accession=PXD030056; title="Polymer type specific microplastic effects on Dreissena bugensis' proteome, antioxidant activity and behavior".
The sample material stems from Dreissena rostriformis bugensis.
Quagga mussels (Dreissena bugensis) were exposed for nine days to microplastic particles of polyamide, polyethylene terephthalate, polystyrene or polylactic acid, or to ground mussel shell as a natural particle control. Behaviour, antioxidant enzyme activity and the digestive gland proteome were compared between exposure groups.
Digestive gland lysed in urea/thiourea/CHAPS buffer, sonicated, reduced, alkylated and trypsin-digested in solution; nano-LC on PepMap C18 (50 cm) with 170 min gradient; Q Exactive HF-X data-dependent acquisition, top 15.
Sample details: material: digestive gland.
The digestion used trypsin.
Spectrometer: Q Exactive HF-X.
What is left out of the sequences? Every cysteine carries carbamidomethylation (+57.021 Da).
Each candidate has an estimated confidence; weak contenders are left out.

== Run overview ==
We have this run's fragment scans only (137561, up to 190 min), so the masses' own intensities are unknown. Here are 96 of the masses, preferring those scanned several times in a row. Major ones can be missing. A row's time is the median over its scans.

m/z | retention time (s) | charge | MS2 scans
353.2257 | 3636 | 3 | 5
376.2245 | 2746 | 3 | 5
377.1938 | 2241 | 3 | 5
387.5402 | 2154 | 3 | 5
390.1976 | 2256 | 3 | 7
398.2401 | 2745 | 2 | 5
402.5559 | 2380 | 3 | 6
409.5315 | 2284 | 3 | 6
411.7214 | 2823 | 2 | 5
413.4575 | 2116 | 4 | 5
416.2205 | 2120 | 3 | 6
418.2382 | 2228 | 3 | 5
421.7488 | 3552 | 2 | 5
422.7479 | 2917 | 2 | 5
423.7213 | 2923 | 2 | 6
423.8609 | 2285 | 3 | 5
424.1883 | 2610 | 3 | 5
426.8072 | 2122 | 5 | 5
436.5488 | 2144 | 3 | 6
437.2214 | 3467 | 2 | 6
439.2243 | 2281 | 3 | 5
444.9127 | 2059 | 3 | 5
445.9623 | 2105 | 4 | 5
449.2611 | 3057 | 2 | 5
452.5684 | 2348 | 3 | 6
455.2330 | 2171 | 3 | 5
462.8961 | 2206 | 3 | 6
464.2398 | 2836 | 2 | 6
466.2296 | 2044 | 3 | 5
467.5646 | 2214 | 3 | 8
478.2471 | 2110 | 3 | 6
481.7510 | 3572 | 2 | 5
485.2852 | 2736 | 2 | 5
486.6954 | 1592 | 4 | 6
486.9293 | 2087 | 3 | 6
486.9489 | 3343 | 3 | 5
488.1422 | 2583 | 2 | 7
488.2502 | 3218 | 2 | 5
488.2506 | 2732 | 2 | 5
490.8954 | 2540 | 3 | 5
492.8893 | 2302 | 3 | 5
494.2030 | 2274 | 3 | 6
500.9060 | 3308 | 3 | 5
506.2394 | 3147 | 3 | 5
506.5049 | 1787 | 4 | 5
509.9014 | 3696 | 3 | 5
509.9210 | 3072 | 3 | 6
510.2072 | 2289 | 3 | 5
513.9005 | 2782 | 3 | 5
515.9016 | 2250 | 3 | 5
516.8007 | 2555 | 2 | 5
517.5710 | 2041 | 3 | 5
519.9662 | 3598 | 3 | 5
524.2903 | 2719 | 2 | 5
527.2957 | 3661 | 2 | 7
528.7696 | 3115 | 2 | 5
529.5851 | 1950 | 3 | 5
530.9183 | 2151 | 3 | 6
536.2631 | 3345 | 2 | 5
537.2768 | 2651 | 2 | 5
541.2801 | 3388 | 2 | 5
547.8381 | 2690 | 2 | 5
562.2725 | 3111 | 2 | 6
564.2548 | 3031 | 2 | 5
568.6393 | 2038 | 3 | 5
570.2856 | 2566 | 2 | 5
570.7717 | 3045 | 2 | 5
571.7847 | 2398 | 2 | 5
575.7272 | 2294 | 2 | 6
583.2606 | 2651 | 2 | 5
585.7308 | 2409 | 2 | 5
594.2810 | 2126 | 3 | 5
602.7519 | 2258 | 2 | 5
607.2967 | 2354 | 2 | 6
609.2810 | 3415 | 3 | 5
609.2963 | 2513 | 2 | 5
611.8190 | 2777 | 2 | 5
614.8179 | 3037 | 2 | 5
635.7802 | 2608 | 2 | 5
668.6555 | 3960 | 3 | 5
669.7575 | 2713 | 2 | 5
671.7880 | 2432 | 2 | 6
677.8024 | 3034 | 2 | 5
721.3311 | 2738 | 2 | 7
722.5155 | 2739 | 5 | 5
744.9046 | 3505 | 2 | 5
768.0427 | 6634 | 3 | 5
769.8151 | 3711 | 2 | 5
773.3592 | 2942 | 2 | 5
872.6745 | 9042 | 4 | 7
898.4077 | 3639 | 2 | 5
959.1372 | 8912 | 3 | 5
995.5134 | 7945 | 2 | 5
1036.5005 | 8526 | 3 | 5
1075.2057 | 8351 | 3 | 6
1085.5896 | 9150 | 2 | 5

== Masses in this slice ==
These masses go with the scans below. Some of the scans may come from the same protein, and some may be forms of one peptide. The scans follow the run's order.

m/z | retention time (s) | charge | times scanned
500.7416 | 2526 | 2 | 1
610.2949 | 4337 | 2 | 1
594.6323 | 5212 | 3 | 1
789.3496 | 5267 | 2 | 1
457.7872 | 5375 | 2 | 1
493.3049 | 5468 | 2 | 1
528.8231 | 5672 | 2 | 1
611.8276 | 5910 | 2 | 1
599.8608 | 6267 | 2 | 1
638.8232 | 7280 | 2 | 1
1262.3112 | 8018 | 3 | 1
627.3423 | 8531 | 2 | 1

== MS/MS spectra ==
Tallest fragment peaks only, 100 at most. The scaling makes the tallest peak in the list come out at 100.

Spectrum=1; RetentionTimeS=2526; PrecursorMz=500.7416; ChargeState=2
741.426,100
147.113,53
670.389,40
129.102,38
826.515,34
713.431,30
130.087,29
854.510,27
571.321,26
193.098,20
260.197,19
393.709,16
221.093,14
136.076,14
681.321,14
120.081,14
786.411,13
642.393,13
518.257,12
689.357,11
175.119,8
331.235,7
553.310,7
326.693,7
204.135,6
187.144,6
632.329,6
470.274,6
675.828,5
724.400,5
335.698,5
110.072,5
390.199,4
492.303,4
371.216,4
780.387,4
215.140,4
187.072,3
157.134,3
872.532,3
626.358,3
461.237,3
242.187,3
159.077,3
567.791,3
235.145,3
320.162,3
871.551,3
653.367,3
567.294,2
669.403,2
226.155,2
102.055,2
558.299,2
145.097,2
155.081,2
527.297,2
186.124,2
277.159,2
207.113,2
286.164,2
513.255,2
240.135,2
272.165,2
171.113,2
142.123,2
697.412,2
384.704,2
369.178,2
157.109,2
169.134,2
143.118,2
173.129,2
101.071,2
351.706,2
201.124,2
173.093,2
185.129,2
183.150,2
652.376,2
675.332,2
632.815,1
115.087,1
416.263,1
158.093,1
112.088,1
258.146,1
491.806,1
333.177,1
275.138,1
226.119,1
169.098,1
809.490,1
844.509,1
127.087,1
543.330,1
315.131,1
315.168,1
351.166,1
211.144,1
Annotation: 102.055 is immonium E; 129.102 is y_1-H2O; 130.087 is y_1-NH3; 136.076 is immonium Y; 147.113 is y_1; 186.124 is y_2-H2O; 193.098 is a_2; 204.135 is y_2; 221.093 is b_2; 315.131 is int GAGE; 315.168 is y_3-H2O; 320.162 is b_3; 333.177 is y_3; 390.199 is y_4; 461.237 is y_5; 518.257 is y_6; 681.321 is y_7; 780.387 is y_8
Matches: {"GYVYGAGEGK": "confident"}

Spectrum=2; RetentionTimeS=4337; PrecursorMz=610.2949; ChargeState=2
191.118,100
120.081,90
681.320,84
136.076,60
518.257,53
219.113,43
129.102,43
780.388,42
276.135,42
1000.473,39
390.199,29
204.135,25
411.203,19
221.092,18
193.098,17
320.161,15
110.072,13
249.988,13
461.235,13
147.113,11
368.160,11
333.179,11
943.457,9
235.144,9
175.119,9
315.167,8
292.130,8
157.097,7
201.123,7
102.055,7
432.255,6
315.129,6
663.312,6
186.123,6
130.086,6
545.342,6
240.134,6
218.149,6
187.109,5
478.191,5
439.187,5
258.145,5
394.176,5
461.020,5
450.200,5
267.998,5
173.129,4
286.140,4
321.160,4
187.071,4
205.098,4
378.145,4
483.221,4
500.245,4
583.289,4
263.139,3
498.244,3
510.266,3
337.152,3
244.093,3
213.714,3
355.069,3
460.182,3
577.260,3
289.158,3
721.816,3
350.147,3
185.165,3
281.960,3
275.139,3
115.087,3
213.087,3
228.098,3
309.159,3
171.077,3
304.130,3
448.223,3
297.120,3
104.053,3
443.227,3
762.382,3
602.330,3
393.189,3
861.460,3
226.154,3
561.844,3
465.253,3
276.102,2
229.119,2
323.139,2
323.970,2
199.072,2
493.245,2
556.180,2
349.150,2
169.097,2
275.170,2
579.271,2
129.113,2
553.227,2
Annotation: 102.055 is immonium E; 120.081 is immonium F; 129.102 is y_1-H2O; 130.086 is y_1-NH3; 136.076 is immonium Y; 147.113 is y_1; 186.123 is y_2-H2O; 187.071 is int GE; 187.109 is y_2-NH3; 191.118 is a_2; 193.098 is int GY-CO; 204.135 is y_2; 205.098 is int FG; 219.113 is b_2; 221.092 is int GY; 235.144 is int YV-CO; 244.093 is int GEG; 263.139 is int YV; 276.135 is b_3; 292.130 is int YGA; 315.129 is int GAGE; 315.167 is y_3-H2O; 320.161 is int GYV; 333.179 is y_3; 349.150 is int YGAG; 368.160 is int FGY; 390.199 is y_4; 443.227 is y_5-H2O; 461.235 is y_5; 483.221 is int GYVY; 500.245 is y_6-H2O; 518.257 is y_6; 663.312 is y_7-H2O; 681.320 is y_7; 762.382 is y_8-H2O; 780.388 is y_8; 943.457 is y_9; 1000.473 is y_10
Matches: {"AFGYVYGAGEGK selected as M+1": "confident"}

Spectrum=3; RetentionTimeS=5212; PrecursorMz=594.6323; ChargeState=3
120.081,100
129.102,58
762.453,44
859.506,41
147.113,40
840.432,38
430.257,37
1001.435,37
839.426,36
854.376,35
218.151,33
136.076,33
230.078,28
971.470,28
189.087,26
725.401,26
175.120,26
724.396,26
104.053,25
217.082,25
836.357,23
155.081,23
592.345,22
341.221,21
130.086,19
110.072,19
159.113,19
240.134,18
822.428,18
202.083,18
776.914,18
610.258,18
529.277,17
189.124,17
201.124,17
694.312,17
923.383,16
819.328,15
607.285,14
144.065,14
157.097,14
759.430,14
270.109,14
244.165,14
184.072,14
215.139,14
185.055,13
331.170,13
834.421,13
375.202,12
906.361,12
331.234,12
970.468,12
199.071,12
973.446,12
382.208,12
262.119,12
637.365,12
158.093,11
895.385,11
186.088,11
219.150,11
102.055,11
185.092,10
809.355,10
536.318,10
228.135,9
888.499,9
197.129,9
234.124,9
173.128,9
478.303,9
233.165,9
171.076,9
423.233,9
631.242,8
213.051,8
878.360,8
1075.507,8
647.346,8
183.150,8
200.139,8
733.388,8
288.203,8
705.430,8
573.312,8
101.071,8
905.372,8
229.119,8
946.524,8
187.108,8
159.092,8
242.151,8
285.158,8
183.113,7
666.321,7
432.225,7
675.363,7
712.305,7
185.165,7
Annotation: 102.055 is immonium E; 120.081 is immonium F; 129.102 is y_1-H2O; 130.086 is y_1-NH3; 147.113 is y_1; 200.139 is y_2-H2O; 201.124 is y_2-NH3; 202.083 is a_2; 213.051 is b_2-NH3; 218.151 is y_2; 230.078 is b_2; 285.158 is int GIN; 331.170 is int SSR; 331.234 is y_3; 375.202 is int INF; 382.208 is int PGIN; 430.257 is y_8++; 432.225 is int GINF; 478.303 is y_4; 529.277 is int PGINF; 592.345 is y_5; 705.430 is y_6; 724.396 is y_13-H2O++; 733.388 is y_13++; 762.453 is y_7; 776.914 is y_14++; 819.328 is b_7-NH3; 834.421 is y_15++; 836.357 is b_7; 859.506 is y_8; 905.372 is b_8-H2O; 906.361 is b_8-NH3; 923.383 is b_8; 946.524 is y_9
Matches: {"NDSSRFESPGINFIAK": "confident"}
Likely also present: DTMDSTLTFR, 2+, precursor 593.77. Ions: 175.120 is y_1; 217.082 is b_2; 423.233 is y_3; 536.318 is y_4; 637.365 is y_5; 839.426 is y_7; 970.468 is y_8

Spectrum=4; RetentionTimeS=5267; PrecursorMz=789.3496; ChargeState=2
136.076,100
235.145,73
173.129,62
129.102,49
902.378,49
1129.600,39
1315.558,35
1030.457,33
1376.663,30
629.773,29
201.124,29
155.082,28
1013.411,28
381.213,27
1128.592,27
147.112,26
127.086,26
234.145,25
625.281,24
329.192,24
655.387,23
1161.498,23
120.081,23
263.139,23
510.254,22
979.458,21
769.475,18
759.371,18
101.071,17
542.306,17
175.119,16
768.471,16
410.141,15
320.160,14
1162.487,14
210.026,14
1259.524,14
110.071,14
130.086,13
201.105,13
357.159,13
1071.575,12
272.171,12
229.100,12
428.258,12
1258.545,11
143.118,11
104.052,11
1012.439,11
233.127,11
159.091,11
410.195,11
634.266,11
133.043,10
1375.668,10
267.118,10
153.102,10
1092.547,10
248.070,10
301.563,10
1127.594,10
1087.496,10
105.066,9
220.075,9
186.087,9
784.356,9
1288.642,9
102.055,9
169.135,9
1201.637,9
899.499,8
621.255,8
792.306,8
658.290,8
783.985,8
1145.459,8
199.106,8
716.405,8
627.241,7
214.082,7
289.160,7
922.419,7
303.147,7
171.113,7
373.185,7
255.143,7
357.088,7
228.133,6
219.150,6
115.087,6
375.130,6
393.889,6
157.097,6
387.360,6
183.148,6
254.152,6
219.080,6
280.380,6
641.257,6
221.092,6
Annotation: 101.071 is immonium Q; 102.055 is immonium E; 104.052 is immonium M; 120.081 is immonium F; 129.102 is y_1-H2O; 130.086 is y_1-NH3; 136.076 is immonium Y; 147.112 is y_1; 234.145 is y_2; 235.145 is a_2; 263.139 is b_2; 320.160 is b_3; 357.159 is int PMQ; 381.213 is y_3; 510.254 is y_4; 621.255 is y_10-NH3++; 625.281 is y_5; 629.773 is y_10++; 634.266 is int PMQNY; 658.290 is y_11++; 902.378 is y_7; 1012.439 is y_8-H2O; 1013.411 is y_8-NH3; 1030.457 is y_8; 1161.498 is y_9; 1258.545 is y_10; 1315.558 is y_11
Matches: {"VYGPMQNYDEFSK": "confident"}

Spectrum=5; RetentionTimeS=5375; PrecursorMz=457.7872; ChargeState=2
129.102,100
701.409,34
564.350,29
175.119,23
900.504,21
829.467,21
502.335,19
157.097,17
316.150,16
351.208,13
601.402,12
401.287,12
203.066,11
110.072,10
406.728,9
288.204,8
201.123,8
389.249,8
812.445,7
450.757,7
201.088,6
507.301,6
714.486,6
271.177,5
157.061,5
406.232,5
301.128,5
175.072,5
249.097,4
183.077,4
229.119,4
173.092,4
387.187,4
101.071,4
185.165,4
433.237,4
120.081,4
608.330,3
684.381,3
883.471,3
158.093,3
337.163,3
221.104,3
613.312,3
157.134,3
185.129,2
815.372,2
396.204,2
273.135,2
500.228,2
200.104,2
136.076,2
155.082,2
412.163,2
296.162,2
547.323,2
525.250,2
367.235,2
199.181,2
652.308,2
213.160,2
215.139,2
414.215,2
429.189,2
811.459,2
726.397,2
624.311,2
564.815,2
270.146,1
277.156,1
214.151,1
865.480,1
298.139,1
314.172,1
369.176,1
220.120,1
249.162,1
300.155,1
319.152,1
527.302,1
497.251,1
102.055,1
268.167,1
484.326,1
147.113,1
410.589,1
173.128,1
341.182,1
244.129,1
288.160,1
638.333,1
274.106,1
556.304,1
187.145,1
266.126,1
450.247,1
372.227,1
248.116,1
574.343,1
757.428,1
Annotation: 102.055 is a_1; 158.093 is y_1-NH3; 173.092 is a_2; 175.119 is y_1; 183.077 is b_2-H2O; 201.088 is b_2; 271.177 is y_2-NH3; 288.204 is y_2; 296.162 is b_3-H2O; 314.172 is b_3; 372.227 is y_3-NH3; 389.249 is y_3; 484.326 is y_4-H2O; 502.335 is y_4; 601.402 is y_5; 714.486 is y_6
Matches: {"EALVLTLR": "confident"}

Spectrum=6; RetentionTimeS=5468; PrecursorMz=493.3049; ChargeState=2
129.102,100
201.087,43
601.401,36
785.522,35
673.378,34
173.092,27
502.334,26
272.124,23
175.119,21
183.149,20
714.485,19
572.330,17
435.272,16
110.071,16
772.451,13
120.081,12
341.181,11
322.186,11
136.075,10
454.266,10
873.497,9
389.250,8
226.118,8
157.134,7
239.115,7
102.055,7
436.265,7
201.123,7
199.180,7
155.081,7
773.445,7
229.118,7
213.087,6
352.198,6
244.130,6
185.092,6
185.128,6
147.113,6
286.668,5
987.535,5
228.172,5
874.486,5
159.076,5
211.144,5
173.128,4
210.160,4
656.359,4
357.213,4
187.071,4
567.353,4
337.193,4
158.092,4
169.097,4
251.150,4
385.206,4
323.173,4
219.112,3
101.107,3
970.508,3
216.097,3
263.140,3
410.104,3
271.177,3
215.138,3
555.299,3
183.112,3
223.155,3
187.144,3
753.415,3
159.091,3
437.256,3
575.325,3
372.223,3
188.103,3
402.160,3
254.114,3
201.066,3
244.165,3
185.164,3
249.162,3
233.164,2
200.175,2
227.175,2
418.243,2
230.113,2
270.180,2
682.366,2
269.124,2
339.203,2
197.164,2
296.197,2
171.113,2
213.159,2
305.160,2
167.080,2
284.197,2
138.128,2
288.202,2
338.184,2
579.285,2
Against scan 5, this peptide measures about 71.04 Da heavier. Shared peaks include that scan's y_1, y_2, y_3, y_4, y_5 and y_6. Moved by the same mass: scan 5's b_2 to 272.124 (b_3 here), b_3 to 385.206 (b_4 here).
Annotation: 102.055 is immonium E; 158.092 is y_1-NH3; 173.092 is a_2; 175.119 is y_1; 201.087 is b_2; 244.130 is a_3; 254.114 is b_3-H2O; 271.177 is y_2-NH3; 272.124 is b_3; 284.197 is int ALV; 288.202 is y_2; 357.213 is a_4; 372.223 is y_3-NH3; 385.206 is b_4; 389.250 is y_3; 502.334 is y_4; 601.401 is y_5; 714.485 is y_6; 785.522 is y_7
Matches: {"AEALVLTLR": "confident"}

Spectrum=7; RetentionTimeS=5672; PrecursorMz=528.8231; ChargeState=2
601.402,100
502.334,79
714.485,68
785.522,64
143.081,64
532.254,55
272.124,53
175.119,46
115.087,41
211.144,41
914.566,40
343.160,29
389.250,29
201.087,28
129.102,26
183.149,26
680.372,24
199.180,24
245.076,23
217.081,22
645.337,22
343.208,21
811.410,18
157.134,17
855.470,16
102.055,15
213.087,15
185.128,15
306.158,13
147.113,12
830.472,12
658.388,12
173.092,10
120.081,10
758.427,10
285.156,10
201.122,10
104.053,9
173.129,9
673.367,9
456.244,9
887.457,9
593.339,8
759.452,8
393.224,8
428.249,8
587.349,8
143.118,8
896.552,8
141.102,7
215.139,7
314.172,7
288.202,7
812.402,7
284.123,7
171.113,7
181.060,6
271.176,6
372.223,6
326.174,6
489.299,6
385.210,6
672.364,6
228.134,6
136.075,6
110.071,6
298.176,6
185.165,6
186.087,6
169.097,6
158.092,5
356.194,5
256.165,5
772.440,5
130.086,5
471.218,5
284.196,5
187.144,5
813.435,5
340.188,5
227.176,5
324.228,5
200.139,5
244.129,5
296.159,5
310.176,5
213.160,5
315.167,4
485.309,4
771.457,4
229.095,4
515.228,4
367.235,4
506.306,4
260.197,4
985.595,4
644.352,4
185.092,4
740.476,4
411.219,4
Compared with scan 6, this peptide measures about 71.04 Da heavier. Recurring here: that scan's y_1, y_2, y_3, y_4, y_5, y_6 and y_7. Shifted by that mass: that scan's b_2 to 272.124 (b_3 here), b_3 to 343.160 (b_4 here), b_4 to 456.244 (b_5 here).
Annotation: 102.055 is immonium E; 115.087 is a_2; 143.081 is b_2; 157.134 is int AL-CO; 158.092 is y_1-NH3; 173.092 is int AE-CO; 175.119 is y_1; 185.128 is int AL; 185.165 is int LV-CO; 187.144 is int LT-CO; 201.087 is int AE; 213.160 is int LV; 215.139 is int LT; 244.129 is a_3; 271.176 is y_2-NH3; 272.124 is b_3; 284.196 is int ALV; 288.202 is y_2; 296.159 is int EAL-H2O; 314.172 is int EAL; 315.167 is a_4; 343.160 is b_4; 372.223 is y_3-NH3; 385.210 is int AEAL; 389.250 is y_3; 428.249 is a_5; 456.244 is b_5; 485.309 is y_4-NH3; 502.334 is y_4; 601.402 is y_5; 714.485 is y_6; 785.522 is y_7; 896.552 is y_8-H2O; 914.566 is y_8; 985.595 is y_9
Matches: {"AAEALVLTLR": "confident"}

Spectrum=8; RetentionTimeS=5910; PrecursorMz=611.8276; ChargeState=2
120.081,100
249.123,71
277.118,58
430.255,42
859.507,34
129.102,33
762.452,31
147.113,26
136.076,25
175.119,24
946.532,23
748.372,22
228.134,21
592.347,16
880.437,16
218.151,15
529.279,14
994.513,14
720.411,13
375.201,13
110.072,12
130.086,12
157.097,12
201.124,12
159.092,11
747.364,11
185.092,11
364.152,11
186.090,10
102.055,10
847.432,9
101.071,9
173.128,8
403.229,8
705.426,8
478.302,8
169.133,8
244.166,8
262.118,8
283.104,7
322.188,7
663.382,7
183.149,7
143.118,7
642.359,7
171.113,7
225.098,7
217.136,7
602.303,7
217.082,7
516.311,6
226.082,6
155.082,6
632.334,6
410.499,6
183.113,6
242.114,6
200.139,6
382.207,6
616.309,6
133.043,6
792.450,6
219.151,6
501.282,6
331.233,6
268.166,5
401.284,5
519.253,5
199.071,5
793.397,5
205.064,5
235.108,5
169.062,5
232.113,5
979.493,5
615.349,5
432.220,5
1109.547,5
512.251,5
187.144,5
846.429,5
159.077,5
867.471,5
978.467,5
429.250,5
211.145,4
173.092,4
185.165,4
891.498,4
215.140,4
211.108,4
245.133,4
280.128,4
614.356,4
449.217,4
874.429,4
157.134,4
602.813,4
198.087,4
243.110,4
Against scan 3, the neutral mass is about 559.23 Da lighter. Shared peaks include that scan's y_3, y_4, y_5, y_6, y_7, y_8, y_8++ and y_9. Moved by the same mass: scan 3's b_7 to 277.118 (b_2 here), b_8 to 364.152 (b_3 here).
Annotation: 102.055 is immonium E; 120.081 is immonium F; 129.102 is y_1-H2O; 130.086 is y_1-NH3; 143.118 is int GI-CO; 147.113 is y_1; 155.082 is int PG; 157.097 is int SP-CO; 171.113 is int GI; 185.092 is int SP; 199.071 is int ES-H2O; 200.139 is y_2-H2O; 201.124 is y_2-NH3; 217.082 is int ES; 218.151 is y_2; 228.134 is int IN; 242.114 is int SPG; 249.123 is a_2; 262.118 is int NF; 268.166 is int PGI; 277.118 is b_2; 331.233 is y_3; 364.152 is b_3; 375.201 is int INF; 382.207 is int PGIN; 430.255 is y_8++; 478.302 is y_4; 529.279 is y_10-H2O++; 592.347 is y_5; 602.813 is p-H2O++; 642.359 is int PGINFI; 705.426 is y_6; 762.452 is y_7; 859.507 is y_8; 946.532 is y_9
Matches: {"FESPGINFIAK": "confident"}

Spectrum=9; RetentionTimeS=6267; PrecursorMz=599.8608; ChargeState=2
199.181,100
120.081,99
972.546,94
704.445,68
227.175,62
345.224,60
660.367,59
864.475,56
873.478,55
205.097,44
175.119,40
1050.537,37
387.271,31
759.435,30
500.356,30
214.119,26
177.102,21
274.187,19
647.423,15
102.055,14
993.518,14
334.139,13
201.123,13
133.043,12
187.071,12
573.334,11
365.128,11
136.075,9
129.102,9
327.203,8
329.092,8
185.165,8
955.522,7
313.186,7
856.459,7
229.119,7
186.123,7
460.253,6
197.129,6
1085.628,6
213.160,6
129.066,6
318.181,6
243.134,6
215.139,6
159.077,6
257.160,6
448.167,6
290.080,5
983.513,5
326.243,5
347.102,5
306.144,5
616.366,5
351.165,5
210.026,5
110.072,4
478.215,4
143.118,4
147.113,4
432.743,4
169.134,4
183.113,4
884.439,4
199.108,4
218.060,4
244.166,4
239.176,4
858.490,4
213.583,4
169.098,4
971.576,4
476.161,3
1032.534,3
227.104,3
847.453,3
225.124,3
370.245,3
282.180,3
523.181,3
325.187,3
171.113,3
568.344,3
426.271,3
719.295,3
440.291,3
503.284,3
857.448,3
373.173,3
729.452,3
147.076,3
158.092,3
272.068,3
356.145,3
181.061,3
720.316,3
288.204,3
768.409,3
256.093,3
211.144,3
Annotation: 143.118 is int GI-CO; 158.092 is y_1-NH3; 171.113 is int GI; 175.119 is y_1; 183.113 is int SL-H2O; 185.165 is int IV-CO; 186.123 is int VN-CO; 199.181 is a_2; 201.123 is int SL; 213.160 is int IV; 214.119 is int VN; 227.175 is b_2; 229.119 is int LD; 288.204 is y_2; 313.186 is int VNV; 326.243 is b_3; 327.203 is int IVN; 345.224 is y_3; 373.173 is int SLDG; 426.271 is int IVNV; 440.291 is b_4; 460.253 is y_4; 573.334 is y_5; 660.367 is y_6; 759.435 is y_7; 856.459 is y_8-NH3; 873.478 is y_8; 955.522 is y_9-NH3; 972.546 is y_9; 1085.628 is y_10
Matches: {"IIVNVSLDGIR": "confident"}

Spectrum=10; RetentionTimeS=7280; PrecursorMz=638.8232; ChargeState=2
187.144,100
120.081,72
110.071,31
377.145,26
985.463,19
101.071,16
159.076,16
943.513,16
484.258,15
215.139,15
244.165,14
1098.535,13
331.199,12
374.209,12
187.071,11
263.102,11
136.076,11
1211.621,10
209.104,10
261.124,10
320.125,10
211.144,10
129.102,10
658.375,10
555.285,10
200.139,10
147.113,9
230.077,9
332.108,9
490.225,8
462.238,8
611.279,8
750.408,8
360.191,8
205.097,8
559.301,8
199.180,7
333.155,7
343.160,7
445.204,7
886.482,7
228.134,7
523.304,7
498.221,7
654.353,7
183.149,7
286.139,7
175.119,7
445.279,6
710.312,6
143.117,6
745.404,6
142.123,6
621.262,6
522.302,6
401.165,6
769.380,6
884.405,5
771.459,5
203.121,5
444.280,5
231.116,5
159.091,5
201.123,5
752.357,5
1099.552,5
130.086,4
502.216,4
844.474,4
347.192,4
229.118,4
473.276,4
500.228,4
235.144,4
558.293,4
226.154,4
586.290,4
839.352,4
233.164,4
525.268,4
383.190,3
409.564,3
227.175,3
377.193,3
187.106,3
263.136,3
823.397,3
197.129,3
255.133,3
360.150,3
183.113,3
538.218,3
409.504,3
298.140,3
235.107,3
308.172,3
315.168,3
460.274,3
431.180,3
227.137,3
Annotation: 120.081 is immonium F; 129.102 is y_1-H2O; 130.086 is y_1-NH3; 147.113 is y_1; 159.076 is a_2; 187.071 is b_2; 226.154 is y_2-H2O; 227.137 is y_2-NH3; 244.165 is y_2; 286.139 is int DGL; 320.125 is int FDG; 331.199 is y_3; 444.280 is y_4; 658.375 is y_6; 771.459 is y_7; 943.513 is y_9
Matches: {"DAFDGLVDISPK": "confident"}

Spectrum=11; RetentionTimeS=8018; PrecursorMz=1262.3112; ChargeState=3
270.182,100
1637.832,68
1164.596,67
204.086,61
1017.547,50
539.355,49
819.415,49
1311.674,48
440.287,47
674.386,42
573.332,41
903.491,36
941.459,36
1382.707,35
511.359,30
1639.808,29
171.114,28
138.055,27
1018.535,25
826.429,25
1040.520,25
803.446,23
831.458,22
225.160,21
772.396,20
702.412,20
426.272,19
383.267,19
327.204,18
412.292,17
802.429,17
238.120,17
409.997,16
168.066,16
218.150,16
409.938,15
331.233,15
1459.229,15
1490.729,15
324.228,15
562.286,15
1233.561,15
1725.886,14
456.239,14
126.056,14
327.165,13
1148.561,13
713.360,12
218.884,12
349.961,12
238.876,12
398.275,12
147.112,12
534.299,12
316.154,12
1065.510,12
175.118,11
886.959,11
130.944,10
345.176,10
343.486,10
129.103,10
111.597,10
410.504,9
Annotation: none
Matches: none found

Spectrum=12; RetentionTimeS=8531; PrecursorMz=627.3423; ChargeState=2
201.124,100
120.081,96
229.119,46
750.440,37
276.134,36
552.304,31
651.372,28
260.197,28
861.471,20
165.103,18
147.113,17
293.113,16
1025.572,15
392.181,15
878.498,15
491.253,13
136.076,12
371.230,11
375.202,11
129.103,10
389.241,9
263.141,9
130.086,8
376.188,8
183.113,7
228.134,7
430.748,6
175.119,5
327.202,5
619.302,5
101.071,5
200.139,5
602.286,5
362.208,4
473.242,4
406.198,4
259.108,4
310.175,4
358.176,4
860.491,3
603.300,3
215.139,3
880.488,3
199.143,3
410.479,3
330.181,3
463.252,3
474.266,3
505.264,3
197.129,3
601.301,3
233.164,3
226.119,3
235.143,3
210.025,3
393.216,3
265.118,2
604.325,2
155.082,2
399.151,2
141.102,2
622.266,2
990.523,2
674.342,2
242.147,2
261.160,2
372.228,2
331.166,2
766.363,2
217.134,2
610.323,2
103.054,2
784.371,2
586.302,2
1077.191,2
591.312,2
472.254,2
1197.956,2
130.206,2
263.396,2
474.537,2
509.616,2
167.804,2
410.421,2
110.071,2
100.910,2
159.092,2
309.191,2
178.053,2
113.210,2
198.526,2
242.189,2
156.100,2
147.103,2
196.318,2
Annotation: 101.071 is immonium Q; 120.081 is immonium F; 129.103 is y_1-H2O; 130.086 is y_1-NH3; 136.076 is immonium Y; 147.113 is y_1; 199.143 is int VV; 200.139 is int QV-CO; 201.124 is a_2; 228.134 is int QV; 229.119 is b_2; 233.164 is int LF-CO; 235.143 is int VY-CO; 260.197 is y_2; 261.160 is int LF; 263.141 is int VY; 265.118 is int YE-CO; 276.134 is int FQ; 293.113 is int YE; 327.202 is int QVV; 358.176 is b_3-H2O; 362.208 is int VVY; 371.230 is y_3-H2O; 375.202 is int FQV; 376.188 is b_3; 389.241 is y_3; 392.181 is int VYE; 406.198 is int YEI; 430.748 is y_7-H2O++; 491.253 is int VVYE; 505.264 is int VYEI; 552.304 is y_4; 651.372 is y_5; 750.440 is y_6; 860.491 is y_7-H2O; 861.471 is y_7-NH3; 878.498 is y_7; 1025.572 is y_8
Matches: {"DLFQVVYEIK": "confident"}

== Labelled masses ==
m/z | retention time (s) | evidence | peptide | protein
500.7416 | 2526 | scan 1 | GYVYGAGEGK | PID domain-containing protein (A0A9D4RGG7)
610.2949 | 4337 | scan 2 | AFGYVYGAGEGK selected as M+1 | PID domain-containing protein (A0A9D4RGG7)
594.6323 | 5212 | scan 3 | NDSSRFESPGINFIAK | PID domain-containing protein (A0A9D4RGG7)
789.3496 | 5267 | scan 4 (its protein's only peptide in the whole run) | VYGPMQNYDEFSK | Uncharacterized protein (A0A9D4GI68) (rests on one peptide)
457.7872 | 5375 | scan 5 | EALVLTLR | PID domain-containing protein (A0A9D4RGG7)
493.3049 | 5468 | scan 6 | AEALVLTLR | PID domain-containing protein (A0A9D4RGG7)
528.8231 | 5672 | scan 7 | AAEALVLTLR | PID domain-containing protein (A0A9D4RGG7)
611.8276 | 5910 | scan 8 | FESPGINFIAK | PID domain-containing protein (A0A9D4RGG7)
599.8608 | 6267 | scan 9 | IIVNVSLDGIR | PID domain-containing protein (A0A9D4RGG7)
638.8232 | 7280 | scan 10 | DAFDGLVDISPK | PID domain-containing protein (A0A9D4RGG7)
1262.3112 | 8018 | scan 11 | unknown | -
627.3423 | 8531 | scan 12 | DLFQVVYEIK | PID domain-containing protein (A0A9D4RGG7)

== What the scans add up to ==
- Scans 1, 2, 3, 5, 6, 7, 8, 9, 10 and 12: 10 peptides of PID domain-containing protein (DPMN_030530, A0A9D4RGG7, Dreissena polymorpha). These scans cover residues 54-69, 106-116, 146-157, 168-187 and 490-501 of its 901 residues.